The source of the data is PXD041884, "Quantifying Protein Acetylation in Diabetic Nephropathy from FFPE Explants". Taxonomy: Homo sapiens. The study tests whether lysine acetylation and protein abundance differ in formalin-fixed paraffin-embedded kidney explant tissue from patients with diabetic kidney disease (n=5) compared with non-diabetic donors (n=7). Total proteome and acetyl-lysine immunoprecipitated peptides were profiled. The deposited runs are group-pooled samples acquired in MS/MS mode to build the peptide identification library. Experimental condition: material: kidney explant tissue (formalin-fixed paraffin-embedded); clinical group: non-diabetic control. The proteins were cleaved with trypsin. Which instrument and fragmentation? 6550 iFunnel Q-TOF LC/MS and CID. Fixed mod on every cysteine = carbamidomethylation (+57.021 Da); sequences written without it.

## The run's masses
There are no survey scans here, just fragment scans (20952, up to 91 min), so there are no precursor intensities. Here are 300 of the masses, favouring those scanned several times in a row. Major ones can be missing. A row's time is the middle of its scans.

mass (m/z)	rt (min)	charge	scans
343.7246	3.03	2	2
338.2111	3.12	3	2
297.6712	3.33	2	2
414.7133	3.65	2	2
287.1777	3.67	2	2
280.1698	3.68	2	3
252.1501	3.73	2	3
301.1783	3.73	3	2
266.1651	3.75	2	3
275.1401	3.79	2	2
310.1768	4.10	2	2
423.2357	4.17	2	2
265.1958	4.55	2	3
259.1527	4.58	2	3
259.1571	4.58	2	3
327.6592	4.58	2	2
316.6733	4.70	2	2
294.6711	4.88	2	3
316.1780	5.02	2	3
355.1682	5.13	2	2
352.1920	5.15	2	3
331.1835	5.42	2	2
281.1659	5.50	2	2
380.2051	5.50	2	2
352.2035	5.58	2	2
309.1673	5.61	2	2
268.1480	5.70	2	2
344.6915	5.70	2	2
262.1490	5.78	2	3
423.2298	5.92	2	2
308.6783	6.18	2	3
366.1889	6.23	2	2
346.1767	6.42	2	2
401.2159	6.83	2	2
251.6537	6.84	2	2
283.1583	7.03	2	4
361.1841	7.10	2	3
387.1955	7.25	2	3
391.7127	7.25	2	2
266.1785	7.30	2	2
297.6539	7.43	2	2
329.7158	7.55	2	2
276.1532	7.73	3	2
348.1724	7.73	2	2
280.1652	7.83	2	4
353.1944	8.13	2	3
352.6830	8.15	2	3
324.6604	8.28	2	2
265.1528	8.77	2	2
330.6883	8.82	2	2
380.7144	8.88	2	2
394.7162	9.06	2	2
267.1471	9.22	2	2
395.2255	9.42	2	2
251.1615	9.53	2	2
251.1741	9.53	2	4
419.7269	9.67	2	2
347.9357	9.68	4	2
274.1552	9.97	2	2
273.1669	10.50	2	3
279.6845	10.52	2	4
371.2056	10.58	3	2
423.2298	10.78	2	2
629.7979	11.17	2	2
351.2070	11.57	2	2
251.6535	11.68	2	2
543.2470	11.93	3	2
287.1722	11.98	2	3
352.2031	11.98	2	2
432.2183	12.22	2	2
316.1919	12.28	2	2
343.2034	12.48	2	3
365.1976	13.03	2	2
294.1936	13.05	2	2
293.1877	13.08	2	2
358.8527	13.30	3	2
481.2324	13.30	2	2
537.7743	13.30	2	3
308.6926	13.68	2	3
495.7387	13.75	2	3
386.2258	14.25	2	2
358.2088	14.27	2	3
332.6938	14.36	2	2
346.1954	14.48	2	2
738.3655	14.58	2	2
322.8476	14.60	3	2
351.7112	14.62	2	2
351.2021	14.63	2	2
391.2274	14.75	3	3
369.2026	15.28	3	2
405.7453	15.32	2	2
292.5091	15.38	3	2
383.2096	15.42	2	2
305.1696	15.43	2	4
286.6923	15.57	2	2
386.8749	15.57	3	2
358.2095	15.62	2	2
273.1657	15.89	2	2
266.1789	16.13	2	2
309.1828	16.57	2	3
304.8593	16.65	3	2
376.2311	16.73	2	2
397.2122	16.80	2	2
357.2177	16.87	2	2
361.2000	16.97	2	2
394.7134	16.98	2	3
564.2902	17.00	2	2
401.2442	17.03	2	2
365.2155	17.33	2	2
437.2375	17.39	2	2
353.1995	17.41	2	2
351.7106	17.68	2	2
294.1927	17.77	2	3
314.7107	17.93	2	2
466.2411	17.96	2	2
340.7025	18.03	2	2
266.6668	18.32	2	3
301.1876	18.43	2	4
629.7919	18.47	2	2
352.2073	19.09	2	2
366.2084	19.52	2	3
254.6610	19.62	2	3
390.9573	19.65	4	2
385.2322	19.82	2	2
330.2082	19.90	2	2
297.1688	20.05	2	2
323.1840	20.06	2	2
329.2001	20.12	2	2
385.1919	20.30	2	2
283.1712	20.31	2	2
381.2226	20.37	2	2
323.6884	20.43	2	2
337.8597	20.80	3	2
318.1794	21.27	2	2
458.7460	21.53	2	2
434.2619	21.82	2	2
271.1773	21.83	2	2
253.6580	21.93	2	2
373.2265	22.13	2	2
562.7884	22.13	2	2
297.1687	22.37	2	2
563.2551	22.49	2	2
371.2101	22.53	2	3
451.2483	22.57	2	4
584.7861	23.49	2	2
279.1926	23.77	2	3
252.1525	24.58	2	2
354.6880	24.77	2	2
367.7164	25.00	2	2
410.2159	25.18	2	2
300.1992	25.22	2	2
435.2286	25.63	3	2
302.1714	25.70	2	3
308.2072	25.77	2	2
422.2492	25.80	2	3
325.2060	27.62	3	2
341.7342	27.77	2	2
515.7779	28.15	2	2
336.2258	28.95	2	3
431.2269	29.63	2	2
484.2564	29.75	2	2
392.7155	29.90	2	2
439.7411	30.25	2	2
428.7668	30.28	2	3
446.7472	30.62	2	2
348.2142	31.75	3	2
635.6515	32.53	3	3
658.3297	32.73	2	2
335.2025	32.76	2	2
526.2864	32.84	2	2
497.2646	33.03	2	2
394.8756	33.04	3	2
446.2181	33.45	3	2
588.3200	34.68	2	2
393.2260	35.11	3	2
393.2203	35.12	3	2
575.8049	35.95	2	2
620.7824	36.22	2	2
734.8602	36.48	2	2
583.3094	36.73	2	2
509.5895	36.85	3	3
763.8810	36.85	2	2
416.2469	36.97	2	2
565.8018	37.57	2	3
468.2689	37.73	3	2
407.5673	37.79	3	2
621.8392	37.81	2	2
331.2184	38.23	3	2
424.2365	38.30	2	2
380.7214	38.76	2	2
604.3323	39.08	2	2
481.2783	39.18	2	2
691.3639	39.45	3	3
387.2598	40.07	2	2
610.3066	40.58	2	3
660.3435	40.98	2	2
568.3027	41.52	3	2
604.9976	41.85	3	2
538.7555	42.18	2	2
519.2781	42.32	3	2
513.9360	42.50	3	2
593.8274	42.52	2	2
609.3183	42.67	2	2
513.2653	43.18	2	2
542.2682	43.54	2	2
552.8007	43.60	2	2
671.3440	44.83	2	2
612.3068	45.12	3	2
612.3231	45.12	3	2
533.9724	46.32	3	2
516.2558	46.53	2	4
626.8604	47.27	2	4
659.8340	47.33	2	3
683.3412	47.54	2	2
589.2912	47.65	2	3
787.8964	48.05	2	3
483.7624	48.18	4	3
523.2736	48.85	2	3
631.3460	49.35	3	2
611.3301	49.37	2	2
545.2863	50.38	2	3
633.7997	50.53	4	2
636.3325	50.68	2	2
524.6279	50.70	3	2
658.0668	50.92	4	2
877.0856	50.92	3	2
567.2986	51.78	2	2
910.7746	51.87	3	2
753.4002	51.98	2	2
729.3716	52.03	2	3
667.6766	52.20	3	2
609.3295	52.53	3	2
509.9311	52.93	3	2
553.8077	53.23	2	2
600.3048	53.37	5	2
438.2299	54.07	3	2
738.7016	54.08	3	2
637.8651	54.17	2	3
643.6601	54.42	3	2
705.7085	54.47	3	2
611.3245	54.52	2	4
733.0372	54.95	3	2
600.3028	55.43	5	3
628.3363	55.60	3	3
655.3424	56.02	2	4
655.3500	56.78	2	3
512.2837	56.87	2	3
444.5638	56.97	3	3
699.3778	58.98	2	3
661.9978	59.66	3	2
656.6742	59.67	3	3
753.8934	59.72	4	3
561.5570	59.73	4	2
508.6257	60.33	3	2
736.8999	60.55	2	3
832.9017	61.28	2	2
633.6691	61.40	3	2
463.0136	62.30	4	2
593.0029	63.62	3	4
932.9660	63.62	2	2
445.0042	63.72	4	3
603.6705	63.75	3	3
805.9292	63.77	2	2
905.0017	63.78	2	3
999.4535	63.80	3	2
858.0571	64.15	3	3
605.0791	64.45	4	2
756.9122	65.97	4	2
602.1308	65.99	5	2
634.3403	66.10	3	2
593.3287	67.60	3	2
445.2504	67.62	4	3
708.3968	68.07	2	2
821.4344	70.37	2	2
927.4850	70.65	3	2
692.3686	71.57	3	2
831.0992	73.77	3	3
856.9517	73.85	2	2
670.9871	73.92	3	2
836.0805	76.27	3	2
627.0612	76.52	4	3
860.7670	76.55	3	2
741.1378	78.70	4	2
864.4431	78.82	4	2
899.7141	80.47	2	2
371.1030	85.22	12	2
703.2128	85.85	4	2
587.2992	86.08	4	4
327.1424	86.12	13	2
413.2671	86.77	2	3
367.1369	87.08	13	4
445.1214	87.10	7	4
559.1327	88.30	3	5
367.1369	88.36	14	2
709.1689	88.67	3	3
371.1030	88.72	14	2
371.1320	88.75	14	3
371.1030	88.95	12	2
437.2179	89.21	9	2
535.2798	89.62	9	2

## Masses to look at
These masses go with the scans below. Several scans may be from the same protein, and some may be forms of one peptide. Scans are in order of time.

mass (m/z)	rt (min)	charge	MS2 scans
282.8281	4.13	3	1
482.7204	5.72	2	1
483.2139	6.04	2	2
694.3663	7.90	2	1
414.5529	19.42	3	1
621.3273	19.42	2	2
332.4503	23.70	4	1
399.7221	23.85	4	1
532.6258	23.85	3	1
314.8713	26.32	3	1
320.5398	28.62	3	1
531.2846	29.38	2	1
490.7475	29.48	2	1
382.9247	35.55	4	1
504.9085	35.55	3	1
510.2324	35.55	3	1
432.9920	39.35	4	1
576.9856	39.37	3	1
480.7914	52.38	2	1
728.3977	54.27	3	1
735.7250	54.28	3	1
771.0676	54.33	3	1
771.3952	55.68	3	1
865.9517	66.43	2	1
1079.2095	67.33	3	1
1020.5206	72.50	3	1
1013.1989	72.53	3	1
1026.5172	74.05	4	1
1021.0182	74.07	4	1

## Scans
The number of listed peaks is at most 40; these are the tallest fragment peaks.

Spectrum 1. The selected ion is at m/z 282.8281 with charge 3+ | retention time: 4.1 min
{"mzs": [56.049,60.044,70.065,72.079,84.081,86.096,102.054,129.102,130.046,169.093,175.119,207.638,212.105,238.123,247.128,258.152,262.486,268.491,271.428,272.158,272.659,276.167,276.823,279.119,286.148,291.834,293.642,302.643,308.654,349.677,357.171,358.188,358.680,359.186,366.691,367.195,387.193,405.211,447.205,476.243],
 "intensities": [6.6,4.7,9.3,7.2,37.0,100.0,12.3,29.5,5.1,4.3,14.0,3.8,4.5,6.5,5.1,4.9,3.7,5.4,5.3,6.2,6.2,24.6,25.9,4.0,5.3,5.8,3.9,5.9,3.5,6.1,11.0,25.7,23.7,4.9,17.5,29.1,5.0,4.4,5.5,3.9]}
Candidates:
#1 LKEAETR | confident
From: Tropomyosin alpha-4 chain (TPM4, P67936) (or a close relative)
Matched peaks:
- Imm-L/I, 86.096
- Imm-K-NH3, 84.081
- y_6^2, 367.195
- prec-H2O^3, 276.823
- y_6-H2O^2, 358.188
- y_2, 276.167
- y_6-NH3^2, 358.680
- y_1, 175.119
- Imm-E, 102.054
- y_3, 405.211
- y_4, 476.243

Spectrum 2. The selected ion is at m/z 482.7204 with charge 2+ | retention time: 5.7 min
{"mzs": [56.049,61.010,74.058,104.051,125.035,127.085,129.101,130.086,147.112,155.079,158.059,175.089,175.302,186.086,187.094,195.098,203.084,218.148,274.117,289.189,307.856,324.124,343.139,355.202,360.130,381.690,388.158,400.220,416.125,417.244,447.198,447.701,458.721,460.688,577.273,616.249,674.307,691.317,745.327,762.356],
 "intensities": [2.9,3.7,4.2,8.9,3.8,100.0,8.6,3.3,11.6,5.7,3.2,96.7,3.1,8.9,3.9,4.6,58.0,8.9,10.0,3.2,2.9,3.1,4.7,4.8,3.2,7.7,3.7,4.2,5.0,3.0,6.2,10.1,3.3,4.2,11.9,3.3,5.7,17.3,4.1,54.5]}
Candidates:
#1 AMANCQAAK | confident
From: Fructose-bisphosphate aldolase B (ALDOB, P05062)
Matched peaks:
- a_2, 175.089
- b_2, 203.084
- y_7, 762.356
- y_6, 691.317
- y_5, 577.273
- y_1, 147.112
- b_3, 274.117
- y_2, 218.148
- internal AN, 186.086
- Imm-M, 104.051
- y_1-H2O, 129.101
- y_8^2, 447.198
- y_4-NH3, 400.220
- y_7-NH3, 745.327
- b_4, 388.158
- y_1-NH3, 130.086
- internal CQA, 360.130
- y_3, 289.189
- y_4, 417.244

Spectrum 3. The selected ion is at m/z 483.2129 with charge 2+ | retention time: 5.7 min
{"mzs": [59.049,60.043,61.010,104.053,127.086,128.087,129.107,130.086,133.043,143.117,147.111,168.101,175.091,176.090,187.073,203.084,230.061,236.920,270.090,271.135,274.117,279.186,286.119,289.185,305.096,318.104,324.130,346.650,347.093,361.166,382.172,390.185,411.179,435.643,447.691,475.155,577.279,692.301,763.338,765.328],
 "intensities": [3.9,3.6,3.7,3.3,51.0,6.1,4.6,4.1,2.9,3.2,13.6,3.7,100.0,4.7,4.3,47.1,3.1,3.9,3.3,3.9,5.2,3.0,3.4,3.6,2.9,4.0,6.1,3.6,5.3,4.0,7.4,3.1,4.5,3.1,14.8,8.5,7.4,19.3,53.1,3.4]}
Compared with scan 2, this peptide measures about 0.99 Da heavier. Recurring here: that scan's b_2, b_3, y_1, y_3 and y_5. Shifted by that mass, divided by the ion's charge: scan 2's y_6 to 692.301, y_7 to 763.338, y_8^2 to 447.691.
Candidates:
#1 AMAN(deam)CQAAK | confident
From: Fructose-bisphosphate aldolase B (ALDOB, P05062)
Matched peaks:
- a_2, 175.091
- y_7, 763.338
- b_2, 203.084
- y_6, 692.301
- y_8^2, 447.691
- y_1, 147.111
- internal AN(deam)CQ, 475.155
- y_7^2, 382.172
- y_5, 577.279
- b_3, 274.117
- y_1-NH3, 130.086
- y_3, 289.185
- y_6^2, 346.650
- Imm-M, 104.053
- Imm-C(cam), 133.043

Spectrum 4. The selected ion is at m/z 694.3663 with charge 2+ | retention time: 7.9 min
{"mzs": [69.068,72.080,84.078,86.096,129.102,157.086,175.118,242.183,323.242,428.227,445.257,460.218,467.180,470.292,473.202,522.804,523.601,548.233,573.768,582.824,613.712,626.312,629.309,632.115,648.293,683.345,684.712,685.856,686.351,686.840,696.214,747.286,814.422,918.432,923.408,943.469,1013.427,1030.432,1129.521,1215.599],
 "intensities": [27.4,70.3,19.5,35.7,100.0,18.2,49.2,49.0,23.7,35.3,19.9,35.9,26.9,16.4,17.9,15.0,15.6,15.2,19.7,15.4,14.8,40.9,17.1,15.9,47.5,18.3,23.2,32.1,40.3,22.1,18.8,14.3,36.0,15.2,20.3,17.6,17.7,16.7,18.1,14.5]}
Candidates:
#1 IKVENTEENRR | confident
From: Fructose-bisphosphate aldolase B (ALDOB, P05062)
Matched peaks:
- Imm-V, 72.080
- y_1, 175.118
- b_2, 242.183
- b_7, 814.422
- Imm-L/I, 86.096
- y_3-NH3, 428.227
- prec-NH3^2, 685.856
- b_3-H2O, 323.242
- y_3, 445.257
- y_9^2, 573.768
- y_9-NH3, 1129.521
- b_8, 943.469
- y_10-NH3^2, 629.309
- y_8-NH3, 1030.432
- b_4, 470.292
- y_7, 918.432

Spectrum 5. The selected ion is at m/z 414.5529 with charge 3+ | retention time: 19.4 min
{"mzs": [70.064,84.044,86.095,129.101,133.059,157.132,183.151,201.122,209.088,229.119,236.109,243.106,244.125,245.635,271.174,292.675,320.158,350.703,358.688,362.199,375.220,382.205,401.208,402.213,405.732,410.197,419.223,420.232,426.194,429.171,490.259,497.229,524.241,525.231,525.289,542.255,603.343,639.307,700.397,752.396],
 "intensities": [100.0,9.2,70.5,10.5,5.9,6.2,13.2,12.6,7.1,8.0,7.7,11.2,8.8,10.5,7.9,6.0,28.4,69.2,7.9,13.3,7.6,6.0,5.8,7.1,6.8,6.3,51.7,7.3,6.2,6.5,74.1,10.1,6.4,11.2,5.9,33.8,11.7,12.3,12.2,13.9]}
Candidates:
#1 LDQGGAPLAGTNK | confident
From: Fructose-bisphosphate aldolase B (ALDOB, P05062)
Matched peaks:
- Imm-P, 70.064
- y_5, 490.259
- Imm-L/I, 86.095
- y_7^2, 350.703
- y_4, 419.223
- b_6, 542.255
- b_8, 752.396
- y_3, 362.199
- a_2, 201.122
- b_7, 639.307
- y_7, 700.397
- y_6, 603.343
- b_6-NH3, 525.231
- internal QGG, 243.106
- y_5^2, 245.635
- y_1-H2O, 129.101
- Imm-Q-NH3, 84.044
- y_2-NH3, 244.125
- b_2, 229.119
- y_9-H2O^2, 405.732
- b_6-H2O, 524.241
- y_4-H2O, 401.208

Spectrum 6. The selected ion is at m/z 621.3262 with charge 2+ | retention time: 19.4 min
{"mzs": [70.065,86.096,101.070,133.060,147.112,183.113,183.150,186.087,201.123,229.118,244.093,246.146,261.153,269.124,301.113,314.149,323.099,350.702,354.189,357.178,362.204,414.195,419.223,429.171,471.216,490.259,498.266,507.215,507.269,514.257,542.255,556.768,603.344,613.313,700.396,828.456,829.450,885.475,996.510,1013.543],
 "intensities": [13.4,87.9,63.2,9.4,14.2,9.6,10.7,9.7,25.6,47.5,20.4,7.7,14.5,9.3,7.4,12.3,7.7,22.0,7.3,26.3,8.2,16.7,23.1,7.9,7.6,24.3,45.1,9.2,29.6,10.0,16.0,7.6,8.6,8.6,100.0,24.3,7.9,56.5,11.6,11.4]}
The same neutral mass as scan 5, at another charge and at about the same time. Shared peaks include scan 5's b_2, b_6, y_3, y_4, y_5, y_6, y_7 and y_7^2.
Candidates:
#1 LDQGGAPLAGTNK | confident
From: Fructose-bisphosphate aldolase B (ALDOB, P05062)
Matched peaks:
- y_7, 700.396
- Imm-L/I, 86.096
- Imm-Q, 101.070
- y_10, 885.475
- b_2, 229.118
- y_11-H2O^2, 498.266
- y_11^2, 507.269
- b_3, 357.178
- a_2, 201.123
- y_5, 490.259
- y_9, 828.456
- y_4, 419.223
- y_7^2, 350.702
- internal DQ, 244.093
- b_4, 414.195
- b_6, 542.255
- y_2, 261.153
- y_1, 147.112
- Imm-P, 70.065
- y_11-NH3, 996.510
- y_11, 1013.543
- a_6, 514.257
- internal QG, 186.087
- y_6, 603.344
- y_3, 362.204
- b_5, 471.216
- internal DQG, 301.113

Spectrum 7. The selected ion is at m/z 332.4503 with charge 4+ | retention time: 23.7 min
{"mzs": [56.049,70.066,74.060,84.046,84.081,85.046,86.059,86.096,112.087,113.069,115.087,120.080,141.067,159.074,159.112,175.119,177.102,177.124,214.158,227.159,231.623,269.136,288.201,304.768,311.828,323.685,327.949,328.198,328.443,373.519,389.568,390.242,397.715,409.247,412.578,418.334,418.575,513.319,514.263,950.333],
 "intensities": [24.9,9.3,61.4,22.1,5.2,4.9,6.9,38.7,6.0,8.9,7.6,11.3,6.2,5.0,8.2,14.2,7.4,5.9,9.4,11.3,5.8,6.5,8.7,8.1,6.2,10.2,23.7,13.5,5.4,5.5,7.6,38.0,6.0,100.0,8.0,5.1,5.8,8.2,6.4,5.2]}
Candidates:
#1 TGFRPVRPQIR | probable
From: D-amino-acid oxidase (DAO, P14920)
Matched peaks:
- y_10^3, 409.247
- a_1, 74.060
- Imm-L/I, 86.096
- y_9^3, 390.242
- prec-H2O^4, 327.949
- y_1, 175.119
- prec-NH3^4, 328.198
- Imm-F, 120.080
- Imm-P, 70.066
- y_2, 288.201
- y_4, 513.319
- b_2-H2O, 141.067
- Imm-R-NH3, 112.087
- b_4^2, 231.623
- b_2, 159.074

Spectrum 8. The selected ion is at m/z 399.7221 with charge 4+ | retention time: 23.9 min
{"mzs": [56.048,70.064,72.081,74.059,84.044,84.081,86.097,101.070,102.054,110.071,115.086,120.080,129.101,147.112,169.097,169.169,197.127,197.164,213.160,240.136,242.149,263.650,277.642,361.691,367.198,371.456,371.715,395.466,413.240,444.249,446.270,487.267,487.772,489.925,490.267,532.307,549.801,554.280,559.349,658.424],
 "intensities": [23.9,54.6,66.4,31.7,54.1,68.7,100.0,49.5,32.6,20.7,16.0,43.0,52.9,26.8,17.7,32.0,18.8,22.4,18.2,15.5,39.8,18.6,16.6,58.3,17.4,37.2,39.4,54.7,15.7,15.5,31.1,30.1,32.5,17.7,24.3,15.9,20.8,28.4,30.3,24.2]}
Candidates:
#1 (ac)-AHRFPALTQEQKK | probable
From: Fructose-bisphosphate aldolase B (ALDOB, P05062)
Matched peaks:
- Imm-L/I, 86.097
- Imm-K-NH3, 84.081
- b_6^2, 361.691
- prec-NH3^4, 395.466
- Imm-P, 70.064
- Imm-E-H2O, 84.044
- y_1-H2O, 129.101
- Imm-Q, 101.070
- Imm-F, 120.080
- y_12^4, 371.456
- Imm-E, 102.054
- y_1^2, 74.059
- b_4, 554.280
- y_1, 147.112
- Imm-H, 110.071
- b_4^2, 277.642
- y_4, 532.307

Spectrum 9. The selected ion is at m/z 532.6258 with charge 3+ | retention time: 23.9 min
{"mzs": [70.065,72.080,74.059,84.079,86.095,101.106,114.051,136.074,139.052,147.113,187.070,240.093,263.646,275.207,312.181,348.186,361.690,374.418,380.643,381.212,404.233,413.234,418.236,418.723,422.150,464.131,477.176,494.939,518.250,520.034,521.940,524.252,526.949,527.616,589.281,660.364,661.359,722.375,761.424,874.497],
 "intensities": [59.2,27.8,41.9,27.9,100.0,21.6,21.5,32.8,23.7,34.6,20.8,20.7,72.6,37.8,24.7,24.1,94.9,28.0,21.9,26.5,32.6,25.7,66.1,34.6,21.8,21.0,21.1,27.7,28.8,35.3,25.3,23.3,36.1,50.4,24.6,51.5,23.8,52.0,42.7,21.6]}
The same neutral mass as scan 8, in a different charge state and at about the same time. Shared peaks include scan 8's b_6^2, y_1 and y_1^2.
Candidates:
#1 (ac)-AHRFPALTQEQKK | probable
From: Fructose-bisphosphate aldolase B (ALDOB, P05062)
Matched peaks:
- Imm-L/I, 86.095
- b_6^2, 361.690
- b_7^2, 418.236
- Imm-P, 70.065
- b_6, 722.375
- y_5, 660.364
- y_6, 761.424
- y_1^2, 74.059
- y_2, 275.207
- prec-NH3^3, 526.949
- y_1, 147.113
- y_6^2, 381.212
- y_7, 874.497
- Imm-K, 101.106

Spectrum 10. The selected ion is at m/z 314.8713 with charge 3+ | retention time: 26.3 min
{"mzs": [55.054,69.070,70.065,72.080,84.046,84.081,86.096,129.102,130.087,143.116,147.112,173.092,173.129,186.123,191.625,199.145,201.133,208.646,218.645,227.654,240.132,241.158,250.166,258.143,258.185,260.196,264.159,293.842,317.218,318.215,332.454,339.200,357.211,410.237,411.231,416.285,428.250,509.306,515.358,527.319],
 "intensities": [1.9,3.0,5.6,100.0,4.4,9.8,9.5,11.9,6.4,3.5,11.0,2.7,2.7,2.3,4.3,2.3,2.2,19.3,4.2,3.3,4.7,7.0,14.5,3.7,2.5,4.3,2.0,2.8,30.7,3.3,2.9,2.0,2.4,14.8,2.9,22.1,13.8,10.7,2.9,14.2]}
Candidates:
#1 EKGIVVGIK | confident
From: Fructose-bisphosphate aldolase B (ALDOB, P05062)
Matched peaks:
- Imm-V, 72.080
- y_3, 317.218
- y_4, 416.285
- y_4^2, 208.646
- b_4-H2O, 410.237
- b_5, 527.319
- b_4, 428.250
- y_1-H2O, 129.102
- y_1, 147.112
- b_5-H2O, 509.306
- Imm-K-NH3, 84.081
- Imm-L/I, 86.096
- y_1-NH3, 130.087
- b_2-H2O, 240.132
- y_2, 260.196
- b_2, 258.143
- y_5, 515.358
- b_4-NH3, 411.231
- y_5^2, 258.185
- internal VV, 199.145
- internal KG, 186.123
- b_5^2, 264.159

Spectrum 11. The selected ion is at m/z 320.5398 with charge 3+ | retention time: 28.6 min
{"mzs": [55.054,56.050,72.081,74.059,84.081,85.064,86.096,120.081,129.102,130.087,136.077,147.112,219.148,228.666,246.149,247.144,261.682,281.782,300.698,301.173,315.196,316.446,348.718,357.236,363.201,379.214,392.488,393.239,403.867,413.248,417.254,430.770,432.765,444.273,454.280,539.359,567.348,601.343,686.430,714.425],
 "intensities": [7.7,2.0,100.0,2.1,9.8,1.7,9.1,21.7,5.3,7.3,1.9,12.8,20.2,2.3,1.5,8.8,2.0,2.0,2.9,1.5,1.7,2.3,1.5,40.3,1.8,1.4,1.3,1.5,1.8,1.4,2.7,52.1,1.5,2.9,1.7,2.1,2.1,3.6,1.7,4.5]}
Candidates:
#1 VFIRPSIK | probable
From: Flavin-containing monooxygenase 1 (FMO1, Q01740)
Matched peaks:
- Imm-V, 72.081
- y_7^2, 430.770
- y_6^2, 357.236
- Imm-F, 120.081
- a_2, 219.148
- y_1, 147.112
- Imm-K-NH3, 84.081
- Imm-L/I, 86.096
- b_2, 247.144
- y_1-NH3, 130.087
- y_1-H2O, 129.102
- y_5^2, 300.698
- y_4, 444.273
- y_1^2, 74.059
- y_6-NH3^2, 348.718

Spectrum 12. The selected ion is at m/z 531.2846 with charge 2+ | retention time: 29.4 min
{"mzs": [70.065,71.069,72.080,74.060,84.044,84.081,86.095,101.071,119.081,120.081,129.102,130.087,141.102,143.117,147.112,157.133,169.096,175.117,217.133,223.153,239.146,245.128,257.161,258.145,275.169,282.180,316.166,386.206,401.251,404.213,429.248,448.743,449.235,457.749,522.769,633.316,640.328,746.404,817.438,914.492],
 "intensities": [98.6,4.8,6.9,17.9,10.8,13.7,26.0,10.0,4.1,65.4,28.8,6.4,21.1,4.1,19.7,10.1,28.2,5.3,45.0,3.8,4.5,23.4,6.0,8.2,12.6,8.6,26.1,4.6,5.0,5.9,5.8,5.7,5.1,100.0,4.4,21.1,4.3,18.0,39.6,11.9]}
Candidates:
#1 FPALTQEQK | confident
From: Fructose-bisphosphate aldolase B (ALDOB, P05062)
Matched peaks:
- y_8^2, 457.749
- Imm-P, 70.065
- Imm-F, 120.081
- a_2, 217.133
- y_7, 817.438
- y_1-H2O, 129.102
- internal PA, 169.096
- b_3, 316.166
- Imm-L/I, 86.095
- b_2, 245.128
- internal PA-CO, 141.102
- y_5, 633.316
- y_1, 147.112
- y_6, 746.404
- Imm-T, 74.060
- Imm-K-NH3, 84.081
- y_2, 275.169
- y_8, 914.492
- Imm-E-H2O, 84.044
- Imm-Q, 101.071
- internal PAL, 282.180
- y_2-NH3, 258.145
- y_1-NH3, 130.087
- y_2-H2O, 257.161
- y_3, 404.213
- b_4, 429.248
- y_8-H2O^2, 448.743
- y_8-NH3^2, 449.235
- a_4, 401.251
- Imm-P iso1, 71.069
- y_3-H2O, 386.206
- prec-NH3^2, 522.769
- internal PALTQE, 640.328

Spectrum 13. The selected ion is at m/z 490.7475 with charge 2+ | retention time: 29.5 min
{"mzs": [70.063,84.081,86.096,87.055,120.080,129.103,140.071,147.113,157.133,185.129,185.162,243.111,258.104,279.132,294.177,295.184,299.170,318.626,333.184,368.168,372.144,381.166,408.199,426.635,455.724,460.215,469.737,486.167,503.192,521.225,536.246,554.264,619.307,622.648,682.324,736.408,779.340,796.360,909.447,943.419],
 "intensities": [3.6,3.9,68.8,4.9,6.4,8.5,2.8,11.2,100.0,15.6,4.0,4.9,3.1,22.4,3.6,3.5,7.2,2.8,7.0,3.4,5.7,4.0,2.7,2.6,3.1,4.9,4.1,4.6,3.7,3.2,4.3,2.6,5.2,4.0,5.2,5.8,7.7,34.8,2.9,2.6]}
Candidates:
#1 AINQEMFK | confident
From: Glycine N-acyltransferase (GLYAT, Q6IB77)
Matched peaks:
- a_2, 157.133
- Imm-L/I, 86.096
- y_6, 796.360
- b_2, 185.129
- y_1, 147.113
- y_1-H2O, 129.103
- y_6-NH3, 779.340
- b_3, 299.170
- Imm-F, 120.080
- y_5, 682.324
- Imm-N, 87.055
- y_4-H2O, 536.246
- Imm-K-NH3, 84.081
- internal NQEM, 503.192
- y_2, 294.177
- y_7, 909.447
- y_3-NH3, 408.199
- y_4, 554.264

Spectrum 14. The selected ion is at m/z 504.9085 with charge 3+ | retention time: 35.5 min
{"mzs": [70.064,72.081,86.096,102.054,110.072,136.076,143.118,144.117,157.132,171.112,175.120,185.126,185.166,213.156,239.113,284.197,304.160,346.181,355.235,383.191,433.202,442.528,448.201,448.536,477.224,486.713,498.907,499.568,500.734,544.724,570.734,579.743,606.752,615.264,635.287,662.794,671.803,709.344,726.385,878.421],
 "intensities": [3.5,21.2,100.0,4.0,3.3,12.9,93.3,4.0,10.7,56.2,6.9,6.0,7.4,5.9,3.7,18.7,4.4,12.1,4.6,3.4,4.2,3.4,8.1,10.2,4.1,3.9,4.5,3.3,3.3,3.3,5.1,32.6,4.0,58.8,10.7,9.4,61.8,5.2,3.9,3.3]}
Candidates:
#1 GILAADESVGTMGNR with a sodium ion in place of a proton (+21.982 Da) (unlocalised) | probable
From: Fructose-bisphosphate aldolase B (ALDOB, P05062)
Matched peaks:
- Imm-L/I, 86.096
- a_2, 143.118
- y_13^2, 671.803
- y_12^2, 615.264
- b_2, 171.112
- y_11^2, 579.743
- Imm-V, 72.081
- b_3, 284.197
- y_3, 346.181
- y_6, 635.287
- y_13-H2O^2, 662.794
- y_1, 175.120
- y_11-H2O^2, 570.734
- b_4, 355.235
- prec-H2O^3, 498.907
- y_4, 477.224
- y_12-NH3^2, 606.752
- y_9^2, 486.713
- y_4^2, 239.113
- b_9, 878.421

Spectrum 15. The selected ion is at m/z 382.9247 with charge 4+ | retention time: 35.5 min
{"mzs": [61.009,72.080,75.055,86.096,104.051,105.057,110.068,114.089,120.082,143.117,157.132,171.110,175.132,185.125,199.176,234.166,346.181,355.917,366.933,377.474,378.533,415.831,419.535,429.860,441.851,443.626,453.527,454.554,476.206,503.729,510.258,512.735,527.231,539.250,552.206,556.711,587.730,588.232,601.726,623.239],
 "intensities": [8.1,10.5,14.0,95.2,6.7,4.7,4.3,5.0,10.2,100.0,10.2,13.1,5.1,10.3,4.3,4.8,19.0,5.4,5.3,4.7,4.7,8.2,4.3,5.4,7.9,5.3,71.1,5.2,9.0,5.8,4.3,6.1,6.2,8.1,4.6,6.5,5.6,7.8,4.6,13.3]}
Candidates:
#1 GILAADESVGTMGNR and a calcium ion in place of two protons (+37.947 Da), position not fixed by the fragments | possible
From: Fructose-bisphosphate aldolase B (ALDOB, P05062), if the peptide is right
Matched peaks:
- a_2, 143.117
- Imm-L/I, 86.096
- y_3, 346.181
- y_12^2, 623.239
- b_2, 171.110
- Imm-V, 72.080
- y_11^2 iso1, 588.232
- Imm-M, 104.051
- y_11^2, 587.730
- y_10^2, 552.206

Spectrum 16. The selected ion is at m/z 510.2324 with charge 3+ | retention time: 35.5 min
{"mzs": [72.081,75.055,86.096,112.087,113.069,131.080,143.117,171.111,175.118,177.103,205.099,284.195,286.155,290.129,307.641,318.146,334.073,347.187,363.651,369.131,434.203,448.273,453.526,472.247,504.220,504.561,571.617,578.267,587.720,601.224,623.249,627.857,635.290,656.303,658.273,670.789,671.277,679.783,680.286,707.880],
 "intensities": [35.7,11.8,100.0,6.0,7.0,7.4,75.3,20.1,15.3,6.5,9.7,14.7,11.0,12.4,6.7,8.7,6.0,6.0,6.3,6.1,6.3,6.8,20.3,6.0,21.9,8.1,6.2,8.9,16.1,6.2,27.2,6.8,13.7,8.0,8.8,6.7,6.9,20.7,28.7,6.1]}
Candidates:
#1 GILAADESVGTMGNR with a potassium ion in place of a proton (+37.956 Da) (unlocalised) | possible
From: Fructose-bisphosphate aldolase B (ALDOB, P05062), if the peptide is right
Matched peaks:
- Imm-L/I, 86.096
- a_2, 143.117
- Imm-V, 72.081
- y_13^2 iso1, 680.286
- y_12^2, 623.249
- prec-H2O^3, 504.220
- y_13^2, 679.783
- y_13^3, 453.526
- b_2, 171.111
- y_11^2, 587.720
- y_1, 175.118
- b_3, 284.195
- y_6, 635.290
- y_5, 578.267
- y_6^2, 318.146
- prec-NH3^3, 504.561
- y_13-NH3^2, 671.277
- y_13-H2O^2, 670.789
- Imm-R-NH3, 112.087

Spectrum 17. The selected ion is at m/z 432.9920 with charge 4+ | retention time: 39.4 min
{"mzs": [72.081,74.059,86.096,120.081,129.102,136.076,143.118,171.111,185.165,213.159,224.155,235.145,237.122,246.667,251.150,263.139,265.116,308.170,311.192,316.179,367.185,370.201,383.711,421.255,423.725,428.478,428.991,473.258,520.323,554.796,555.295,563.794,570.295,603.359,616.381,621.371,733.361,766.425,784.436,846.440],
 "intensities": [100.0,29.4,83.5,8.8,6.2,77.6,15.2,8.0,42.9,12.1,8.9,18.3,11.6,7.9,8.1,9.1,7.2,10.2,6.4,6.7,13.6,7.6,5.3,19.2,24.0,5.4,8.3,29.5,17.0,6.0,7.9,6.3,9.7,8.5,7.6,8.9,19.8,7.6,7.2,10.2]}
Candidates:
#1 LHGLVTYVIYSHAQK | confident
From: Glycine N-acyltransferase (GLYAT, Q6IB77)
Matched peaks:
- Imm-V, 72.081
- Imm-L/I, 86.096
- Imm-Y, 136.076
- internal LV-CO, 185.165
- y_8^2, 473.258
- y_1^2, 74.059
- y_7^2, 423.725
- y_6, 733.361
- b_4, 421.255
- internal YV-CO, 235.145
- b_5, 520.323
- internal GL-CO, 143.118
- y_6^2, 367.185
- internal LV, 213.159
- internal TY-CO, 237.122
- b_3, 308.170
- y_7, 846.440
- y_5, 570.295
- internal YV, 263.139
- b_6, 621.371
- b_6-H2O, 603.359
- b_2, 251.150
- internal GL, 171.111
- y_9^2 iso1, 555.295
- y_9^3, 370.201
- b_7-H2O, 766.425
- internal TY, 265.116
- b_7, 784.436
- b_6^2, 311.192
- y_1-H2O, 129.102
- y_9^2, 554.796
- b_7-H2O^2, 383.711

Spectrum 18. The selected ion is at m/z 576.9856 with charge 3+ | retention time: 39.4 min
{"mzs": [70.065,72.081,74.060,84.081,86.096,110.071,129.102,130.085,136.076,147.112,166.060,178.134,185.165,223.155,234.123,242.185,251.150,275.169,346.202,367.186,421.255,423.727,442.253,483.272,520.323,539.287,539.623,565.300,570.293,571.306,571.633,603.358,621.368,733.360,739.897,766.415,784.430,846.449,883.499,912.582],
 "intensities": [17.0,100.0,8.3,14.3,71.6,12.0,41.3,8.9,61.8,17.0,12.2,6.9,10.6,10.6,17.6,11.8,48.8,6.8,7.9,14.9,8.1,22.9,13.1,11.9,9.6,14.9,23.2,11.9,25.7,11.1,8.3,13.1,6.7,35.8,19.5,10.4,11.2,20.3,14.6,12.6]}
Same neutral mass as scan 17, in a different charge state and at about the same time. Shared peaks include scan 17's b_6, b_7, y_1^2, y_5, y_6, y_6^2, y_7 and y_7^2.
Candidates:
#1 LHGLVTYVIYSHAQK | confident
From: Glycine N-acyltransferase (GLYAT, Q6IB77)
Matched peaks:
- Imm-V, 72.081
- Imm-L/I, 86.096
- Imm-Y, 136.076
- b_2, 251.150
- y_1-H2O, 129.102
- y_6, 733.360
- y_5, 570.293
- y_14^3 iso1, 539.623
- y_7^2, 423.727
- y_7, 846.449
- y_13^2, 739.897
- y_1, 147.112
- y_14^3, 539.287
- y_6^2, 367.186
- b_8, 883.499
- Imm-K-NH3, 84.081
- b_8^2, 442.253
- b_6-H2O, 603.358
- Imm-H, 110.071
- y_4, 483.272
- b_7, 784.430
- prec-NH3^3, 571.306
- a_2, 223.155
- b_7-H2O, 766.415
- b_5, 520.323
- y_1-NH3, 130.085
- y_1^2, 74.060
- b_4, 421.255
- y_3, 346.202
- y_2, 275.169
- b_6, 621.368

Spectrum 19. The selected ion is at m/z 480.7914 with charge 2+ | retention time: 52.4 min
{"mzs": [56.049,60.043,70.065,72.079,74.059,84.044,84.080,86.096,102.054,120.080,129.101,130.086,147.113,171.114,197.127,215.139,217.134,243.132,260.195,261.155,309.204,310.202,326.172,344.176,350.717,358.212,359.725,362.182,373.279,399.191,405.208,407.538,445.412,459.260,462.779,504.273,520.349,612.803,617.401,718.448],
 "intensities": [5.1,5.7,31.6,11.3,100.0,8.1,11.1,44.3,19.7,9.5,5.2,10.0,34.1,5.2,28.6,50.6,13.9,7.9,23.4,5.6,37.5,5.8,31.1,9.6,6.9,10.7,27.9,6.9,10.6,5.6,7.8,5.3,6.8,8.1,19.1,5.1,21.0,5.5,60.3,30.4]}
Candidates:
#1 ELTPFLLK | confident
From: Glycine N-acyltransferase (GLYAT, Q6IB77)
Matched peaks:
- Imm-T, 74.059
- y_5, 617.401
- a_2, 215.139
- Imm-L/I, 86.096
- y_5^2, 309.204
- y_1, 147.113
- Imm-P, 70.065
- b_3-H2O, 326.172
- y_6, 718.448
- y_6^2, 359.725
- y_2, 260.195
- y_4, 520.349
- a_1, 102.054
- Imm-K-NH3, 84.080
- internal PFL, 358.212
- y_3, 373.279
- y_1-NH3, 130.086
- b_3, 344.176
- Imm-F, 120.080
- internal LTPF, 459.260
- Imm-E-H2O, 84.044
- b_2, 243.132
- y_6-H2O^2, 350.717
- y_1-H2O, 129.101

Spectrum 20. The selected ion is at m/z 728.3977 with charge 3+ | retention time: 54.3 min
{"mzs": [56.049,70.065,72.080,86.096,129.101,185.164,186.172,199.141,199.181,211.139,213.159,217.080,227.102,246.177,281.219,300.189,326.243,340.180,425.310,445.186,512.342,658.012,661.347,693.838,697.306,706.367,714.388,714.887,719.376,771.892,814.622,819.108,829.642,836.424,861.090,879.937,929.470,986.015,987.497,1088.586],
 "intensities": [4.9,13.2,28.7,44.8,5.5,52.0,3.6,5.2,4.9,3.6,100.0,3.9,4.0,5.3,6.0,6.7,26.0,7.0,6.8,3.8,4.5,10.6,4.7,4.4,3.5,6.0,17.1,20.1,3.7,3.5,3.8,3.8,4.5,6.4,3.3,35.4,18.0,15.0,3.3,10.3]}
Candidates:
#1 VLIVSEDPELPYMRPPLSK | probable
From: Apoptosis-inducing factor 1, mitochondrial (AIFM1, O95831)
Matched peaks:
- b_2, 213.159
- a_2, 185.164
- Imm-L/I, 86.096
- y_15^2, 879.937
- Imm-V, 72.080
- b_3, 326.243
- y_12^2 iso1, 714.887
- y_16^2, 929.470
- y_12^2, 714.388
- y_17^2, 986.015
- Imm-P, 70.065
- y_9, 1088.586
- b_4, 425.310
- internal IVS, 300.189
- y_14^2, 836.424
- y_1-H2O, 129.101
- b_5, 512.342
- internal PE, 227.102
- internal SE, 217.080
- y_13^2, 771.892

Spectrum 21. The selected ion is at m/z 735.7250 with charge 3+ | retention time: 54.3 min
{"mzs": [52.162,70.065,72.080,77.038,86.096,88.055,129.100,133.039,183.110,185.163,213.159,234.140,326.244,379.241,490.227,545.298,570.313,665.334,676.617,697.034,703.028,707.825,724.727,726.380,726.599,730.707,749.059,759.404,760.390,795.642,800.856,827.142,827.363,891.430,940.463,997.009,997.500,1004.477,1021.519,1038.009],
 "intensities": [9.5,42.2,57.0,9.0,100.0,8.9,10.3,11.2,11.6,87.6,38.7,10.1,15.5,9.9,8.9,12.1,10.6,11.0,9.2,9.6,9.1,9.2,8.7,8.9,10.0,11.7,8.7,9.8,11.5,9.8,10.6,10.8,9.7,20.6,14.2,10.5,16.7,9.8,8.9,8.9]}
Candidates:
#1 VLIVSEDPELPYMRPPLSK with a sodium ion in place of a proton (+21.982 Da); the site is not settled | unlikely
From: Apoptosis-inducing factor 1, mitochondrial (AIFM1, O95831), if the peptide is right
Matched peaks:
- Imm-L/I, 86.096
- a_2, 185.163
- Imm-V, 72.080
- Imm-P, 70.065
- b_2, 213.159
- b_3, 326.244
- y_16^2, 940.463
- b_7-H2O, 760.390
- y_17^2, 997.009
- y_1-H2O, 129.100
- b_9, 1004.477
- b_18-NH3^2, 1021.519

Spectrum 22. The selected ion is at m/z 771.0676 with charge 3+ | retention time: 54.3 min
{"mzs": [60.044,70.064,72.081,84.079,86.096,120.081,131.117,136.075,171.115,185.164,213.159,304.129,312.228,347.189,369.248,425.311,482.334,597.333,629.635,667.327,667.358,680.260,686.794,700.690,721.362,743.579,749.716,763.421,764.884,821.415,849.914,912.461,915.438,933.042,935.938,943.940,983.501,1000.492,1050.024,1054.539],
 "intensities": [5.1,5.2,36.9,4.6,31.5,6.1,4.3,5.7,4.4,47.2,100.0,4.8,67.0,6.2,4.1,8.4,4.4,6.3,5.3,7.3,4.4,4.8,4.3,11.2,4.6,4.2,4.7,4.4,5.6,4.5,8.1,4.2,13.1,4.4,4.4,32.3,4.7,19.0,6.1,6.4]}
Candidates:
#1 VLVIGMGNSGTDIAVEASHLAEK | probable
From: Flavin-containing monooxygenase 1 (FMO1, Q01740)
Matched peaks:
- b_2, 213.159
- b_3, 312.228
- a_2, 185.164
- Imm-V, 72.081
- y_19^2, 943.940
- Imm-L/I, 86.096
- y_20^2, 1000.492
- y_18^2, 915.438
- b_4, 425.311
- y_17^2, 849.914
- y_20^3, 667.327
- y_10, 1054.539
- y_5, 597.333
- y_3, 347.189
- y_21^2, 1050.024
- Imm-S, 60.044
- y_9, 983.501
- Imm-K-NH3, 84.079
- y_16^2, 821.415
- b_5, 482.334

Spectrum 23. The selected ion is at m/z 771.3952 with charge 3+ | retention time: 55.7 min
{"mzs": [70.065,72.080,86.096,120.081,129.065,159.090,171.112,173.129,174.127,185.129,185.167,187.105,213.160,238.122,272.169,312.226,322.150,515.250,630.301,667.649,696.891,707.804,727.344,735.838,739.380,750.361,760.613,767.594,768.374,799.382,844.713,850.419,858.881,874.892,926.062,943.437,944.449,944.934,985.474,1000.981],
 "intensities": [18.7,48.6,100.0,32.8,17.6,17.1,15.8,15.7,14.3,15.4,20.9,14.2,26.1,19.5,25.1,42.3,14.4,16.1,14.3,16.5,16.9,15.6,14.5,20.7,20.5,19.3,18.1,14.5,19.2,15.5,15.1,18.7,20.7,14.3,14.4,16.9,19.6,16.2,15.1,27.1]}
Candidates:
#1 VLVIGMGN(deam)SGTDIAVEASHLAEK | unlikely
From: Flavin-containing monooxygenase 1 (FMO1, Q01740), if the peptide is right
Matched peaks:
- Imm-L/I, 86.096
- Imm-V, 72.080
- b_3, 312.226
- y_20^2, 1000.981
- b_2, 213.160
- a_2, 185.167
- y_19^2, 944.449
- y_17^2, 850.419

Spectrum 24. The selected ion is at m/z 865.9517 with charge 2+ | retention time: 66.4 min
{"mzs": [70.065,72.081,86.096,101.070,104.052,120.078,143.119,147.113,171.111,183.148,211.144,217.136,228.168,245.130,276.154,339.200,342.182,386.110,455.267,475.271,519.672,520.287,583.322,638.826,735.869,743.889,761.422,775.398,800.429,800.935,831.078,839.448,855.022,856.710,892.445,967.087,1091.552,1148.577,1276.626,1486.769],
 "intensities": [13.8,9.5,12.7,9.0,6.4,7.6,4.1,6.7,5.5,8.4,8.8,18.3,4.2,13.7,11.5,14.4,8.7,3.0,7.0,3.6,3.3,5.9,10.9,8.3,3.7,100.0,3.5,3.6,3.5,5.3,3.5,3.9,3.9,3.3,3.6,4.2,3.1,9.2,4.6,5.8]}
Candidates:
#1 MLPLQGAQMLQMLEK | confident
From: Glycine N-acyltransferase (GLYAT, Q6IB77)
Matched peaks:
- y_13^2, 743.889
- a_2, 217.136
- internal PLQ, 339.200
- Imm-P, 70.065
- b_2, 245.130
- Imm-L/I, 86.096
- y_2, 276.154
- b_5, 583.322
- y_10, 1148.577
- Imm-Q, 101.070
- internal LP, 211.144
- b_3, 342.182
- internal LP-CO, 183.148
- y_11^2, 638.826
- b_4, 455.267
- y_1, 147.113
- Imm-M, 104.052
- y_4, 520.287
- y_13, 1486.769
- y_14^2 iso1, 800.935
- y_11, 1276.626
- b_8, 839.448
- y_7, 892.445
- y_6, 761.422
- y_14^2, 800.429
- y_9, 1091.552

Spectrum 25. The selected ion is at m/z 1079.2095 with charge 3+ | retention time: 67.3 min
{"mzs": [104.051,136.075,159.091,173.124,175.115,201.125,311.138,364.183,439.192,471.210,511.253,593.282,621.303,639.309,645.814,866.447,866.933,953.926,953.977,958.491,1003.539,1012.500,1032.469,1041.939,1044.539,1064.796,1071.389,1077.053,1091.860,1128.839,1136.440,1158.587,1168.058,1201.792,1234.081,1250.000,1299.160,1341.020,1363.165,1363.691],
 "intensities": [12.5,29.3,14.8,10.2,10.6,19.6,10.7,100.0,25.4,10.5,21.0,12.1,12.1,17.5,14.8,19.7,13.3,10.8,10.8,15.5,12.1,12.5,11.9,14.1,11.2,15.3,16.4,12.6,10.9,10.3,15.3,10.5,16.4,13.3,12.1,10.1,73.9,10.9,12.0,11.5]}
Candidates:
#1 SIYFQPPSFYVSAQDLPHIEN(deam)GGVAVLTGK | possible
From: Apoptosis-inducing factor 1, mitochondrial (AIFM1, O95831), if the peptide is right
Matched peaks:
- b_3, 364.183
- y_25^2, 1299.160
- Imm-Y, 136.075
- b_4, 511.253
- y_17-NH3^2, 866.447
- b_2, 201.125
- b_5, 639.309
- y_28^3, 1012.500
- b_5-H2O, 621.303
- y_20^2, 1003.539
- internal YF, 311.138
- y_22^2, 1158.587

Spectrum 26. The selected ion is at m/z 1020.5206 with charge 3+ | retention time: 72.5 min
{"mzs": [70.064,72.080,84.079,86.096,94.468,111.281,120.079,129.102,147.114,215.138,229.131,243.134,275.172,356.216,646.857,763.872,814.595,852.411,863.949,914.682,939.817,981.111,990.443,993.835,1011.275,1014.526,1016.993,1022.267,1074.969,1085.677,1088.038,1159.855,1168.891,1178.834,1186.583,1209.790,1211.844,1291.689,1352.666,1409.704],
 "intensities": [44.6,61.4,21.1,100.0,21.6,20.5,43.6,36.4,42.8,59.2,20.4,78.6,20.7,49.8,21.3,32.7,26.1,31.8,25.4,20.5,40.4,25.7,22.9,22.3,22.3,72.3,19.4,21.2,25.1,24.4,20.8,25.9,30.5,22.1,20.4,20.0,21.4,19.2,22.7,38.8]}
Candidates: unassigned

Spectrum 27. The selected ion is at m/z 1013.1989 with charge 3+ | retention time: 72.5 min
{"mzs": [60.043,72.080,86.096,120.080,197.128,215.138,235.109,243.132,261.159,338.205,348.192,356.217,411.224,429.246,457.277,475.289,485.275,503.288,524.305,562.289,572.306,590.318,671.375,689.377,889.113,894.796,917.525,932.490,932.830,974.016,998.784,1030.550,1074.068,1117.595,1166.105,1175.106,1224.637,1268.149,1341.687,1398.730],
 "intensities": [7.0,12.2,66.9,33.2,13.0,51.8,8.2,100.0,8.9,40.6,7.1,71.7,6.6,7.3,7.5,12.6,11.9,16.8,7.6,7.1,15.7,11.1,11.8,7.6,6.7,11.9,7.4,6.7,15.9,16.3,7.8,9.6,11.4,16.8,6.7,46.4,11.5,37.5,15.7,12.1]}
Candidates:
#1 EILFSVDSSINQSIGGVILFHETLYQK | probable
From: Fructose-bisphosphate aldolase B (ALDOB, P05062)
Matched peaks:
- b_2, 243.132
- b_3, 356.217
- Imm-L/I, 86.096
- a_2, 215.138
- y_21^2, 1175.106
- b_3-H2O, 338.205
- y_23^2, 1268.149
- Imm-F, 120.080
- b_4, 503.288
- y_20^2, 1117.595
- y_17^2, 974.016
- y_25^3 iso1, 932.830
- b_5-H2O, 572.306
- y_24^2, 1341.687
- a_4, 475.289
- Imm-V, 72.080
- y_24^3, 894.796
- b_4-H2O, 485.275
- b_6-H2O, 671.375
- y_22^2, 1224.637
- y_19^2, 1074.068
- b_5, 590.318
- y_18^2, 1030.550
- internal LF, 261.159
- internal FS, 235.109
- b_6, 689.377
- internal LFS, 348.192
- Imm-S, 60.043
- y_25^3, 932.490
- y_21-H2O^2, 1166.105

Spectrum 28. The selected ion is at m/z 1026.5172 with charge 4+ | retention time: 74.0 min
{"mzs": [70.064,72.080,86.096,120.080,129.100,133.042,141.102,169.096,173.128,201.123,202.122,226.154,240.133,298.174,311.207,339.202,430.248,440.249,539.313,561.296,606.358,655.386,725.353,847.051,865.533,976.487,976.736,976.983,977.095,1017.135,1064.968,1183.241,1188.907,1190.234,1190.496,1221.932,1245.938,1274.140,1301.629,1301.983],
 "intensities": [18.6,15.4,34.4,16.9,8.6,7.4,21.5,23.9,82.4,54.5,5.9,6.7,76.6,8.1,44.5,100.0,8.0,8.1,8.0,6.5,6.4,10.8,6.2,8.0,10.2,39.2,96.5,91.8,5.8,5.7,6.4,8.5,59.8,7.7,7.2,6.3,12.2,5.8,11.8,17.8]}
Candidates:
#1 TVPAAVPGICFLSGGMSEEDATLNLNAINLCPLPKPWK plus a sodium ion in place of a proton (+21.982 Da), site not determined | possible
From: Fructose-bisphosphate aldolase B (ALDOB, P05062), if the peptide is right
Matched peaks:
- internal VPAA, 339.202
- y_36^4 iso1, 976.736
- y_36^4 iso2, 976.983
- a_2, 173.128
- internal PAA, 240.133
- y_32^3, 1188.907
- b_2, 201.123
- y_36^4, 976.487
- Imm-L/I, 86.096
- Imm-P, 70.064
- Imm-F, 120.080
- Imm-V, 72.080
- y_36^3, 1301.629
- y_5, 655.386
- y_7, 865.533
- b_3, 298.174
- b_5, 440.249
- y_3, 430.248
- b_6, 539.313
- Imm-C(cam), 133.042
- y_33^3, 1221.932

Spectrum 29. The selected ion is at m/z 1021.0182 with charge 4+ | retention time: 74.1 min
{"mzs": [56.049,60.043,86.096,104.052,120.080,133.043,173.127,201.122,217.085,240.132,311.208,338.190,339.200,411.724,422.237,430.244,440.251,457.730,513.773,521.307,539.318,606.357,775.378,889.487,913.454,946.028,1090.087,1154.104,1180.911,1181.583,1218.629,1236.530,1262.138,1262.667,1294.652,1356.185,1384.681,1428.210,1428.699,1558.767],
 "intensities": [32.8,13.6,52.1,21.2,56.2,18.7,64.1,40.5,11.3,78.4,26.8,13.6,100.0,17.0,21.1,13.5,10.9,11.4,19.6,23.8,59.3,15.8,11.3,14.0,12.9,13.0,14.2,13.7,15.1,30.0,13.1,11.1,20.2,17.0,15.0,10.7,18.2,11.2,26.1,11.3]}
Candidates:
#1 TVPAAVPGICFLSGGMSEEDATLNLNAINLCPLPKPWK | probable
From: Fructose-bisphosphate aldolase B (ALDOB, P05062)
Matched peaks:
- internal VPAA, 339.200
- internal PAA, 240.132
- a_2, 173.127
- b_6, 539.318
- Imm-F, 120.080
- Imm-L/I, 86.096
- b_2, 201.122
- y_32^3, 1181.583
- b_6-H2O, 521.307
- Imm-M, 104.052
- b_5-H2O, 422.237
- y_22^2, 1262.138
- Imm-C(cam), 133.043
- y_25^2, 1384.681
- y_15^2, 889.487
- y_20^2, 1154.104
- Imm-S, 60.043
- y_3, 430.244
- y_21^2, 1218.629
- y_16^2, 946.028
- b_16, 1558.767
- y_26^2, 1428.210
- b_5, 440.251
- y_24^2, 1356.185

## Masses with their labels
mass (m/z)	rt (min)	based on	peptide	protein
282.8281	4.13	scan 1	LKEAETR	TPM4 (or a close relative)
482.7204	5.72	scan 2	AMANCQAAK	ALDOB
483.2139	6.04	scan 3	AMAN(deam)CQAAK	ALDOB
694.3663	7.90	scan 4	IKVENTEENRR	ALDOB
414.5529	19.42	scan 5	LDQGGAPLAGTNK	ALDOB
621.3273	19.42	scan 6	LDQGGAPLAGTNK	ALDOB
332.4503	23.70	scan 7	TGFRPVRPQIR	DAO
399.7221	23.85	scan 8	(ac)-AHRFPALTQEQKK	ALDOB
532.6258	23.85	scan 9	(ac)-AHRFPALTQEQKK	ALDOB
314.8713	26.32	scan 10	EKGIVVGIK	ALDOB
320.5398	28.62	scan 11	VFIRPSIK	FMO1
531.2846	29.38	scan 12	FPALTQEQK	ALDOB
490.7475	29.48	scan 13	AINQEMFK	GLYAT
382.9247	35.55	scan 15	GILAADESVGTMGNR with a calcium ion in place of two protons (+37.947 Da) (unlocalised) (only a guess)	ALDOB, if the peptide is right
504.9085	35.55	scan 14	GILAADESVGTMGNR and a sodium ion in place of a proton (+21.982 Da), position not fixed by the fragments	ALDOB
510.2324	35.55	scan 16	GILAADESVGTMGNR, carrying a potassium ion in place of a proton (+37.956 Da) at an undetermined site (only a guess)	ALDOB, if the peptide is right
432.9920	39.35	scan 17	LHGLVTYVIYSHAQK	GLYAT
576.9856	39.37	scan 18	LHGLVTYVIYSHAQK	GLYAT
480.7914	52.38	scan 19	ELTPFLLK	GLYAT
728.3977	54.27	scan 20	VLIVSEDPELPYMRPPLSK	AIFM1
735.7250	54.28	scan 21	VLIVSEDPELPYMRPPLSK and a sodium ion in place of a proton (+21.982 Da), position not fixed by the fragments (only a guess)	AIFM1, if the peptide is right
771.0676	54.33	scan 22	VLVIGMGNSGTDIAVEASHLAEK	FMO1
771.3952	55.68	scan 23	VLVIGMGN(deam)SGTDIAVEASHLAEK (only a guess)	FMO1, if the peptide is right
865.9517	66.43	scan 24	MLPLQGAQMLQMLEK	GLYAT
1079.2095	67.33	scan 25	SIYFQPPSFYVSAQDLPHIEN(deam)GGVAVLTGK (uncertain)	AIFM1, if the peptide is right
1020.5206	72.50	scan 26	not assigned	-
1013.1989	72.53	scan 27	EILFSVDSSINQSIGGVILFHETLYQK	ALDOB
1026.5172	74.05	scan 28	TVPAAVPGICFLSGGMSEEDATLNLNAINLCPLPKPWK with a sodium ion in place of a proton (+21.982 Da) (unlocalised) (only a guess)	ALDOB, if the peptide is right
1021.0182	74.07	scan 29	TVPAAVPGICFLSGGMSEEDATLNLNAINLCPLPKPWK	ALDOB

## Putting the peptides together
- Scans 2, 3, 4, 5, 6, 8, 9, 10, 12, 14, 27 and 29: 9 peptides of Fructose-bisphosphate aldolase B (ALDOB, P05062). These scans cover residues 2-14, 29-43, 47-57, 61-87, 100-121, 260-297 and 332-340 of its 364 residues. Scans 15, 16 and 28 may belong here too.
- Scans 11 and 22: 2 peptides of Flavin-containing monooxygenase 1 (FMO1, Q01740). These scans cover residues 187-209 and 297-304 of its 532 residues. Scan 23 may belong here too.
- Scans 13, 17, 18, 19 and 24: 4 peptides of Glycine N-acyltransferase (GLYAT, Q6IB77). These scans cover residues 2-16, 142-149, 162-169 and 239-253 of its 296 residues.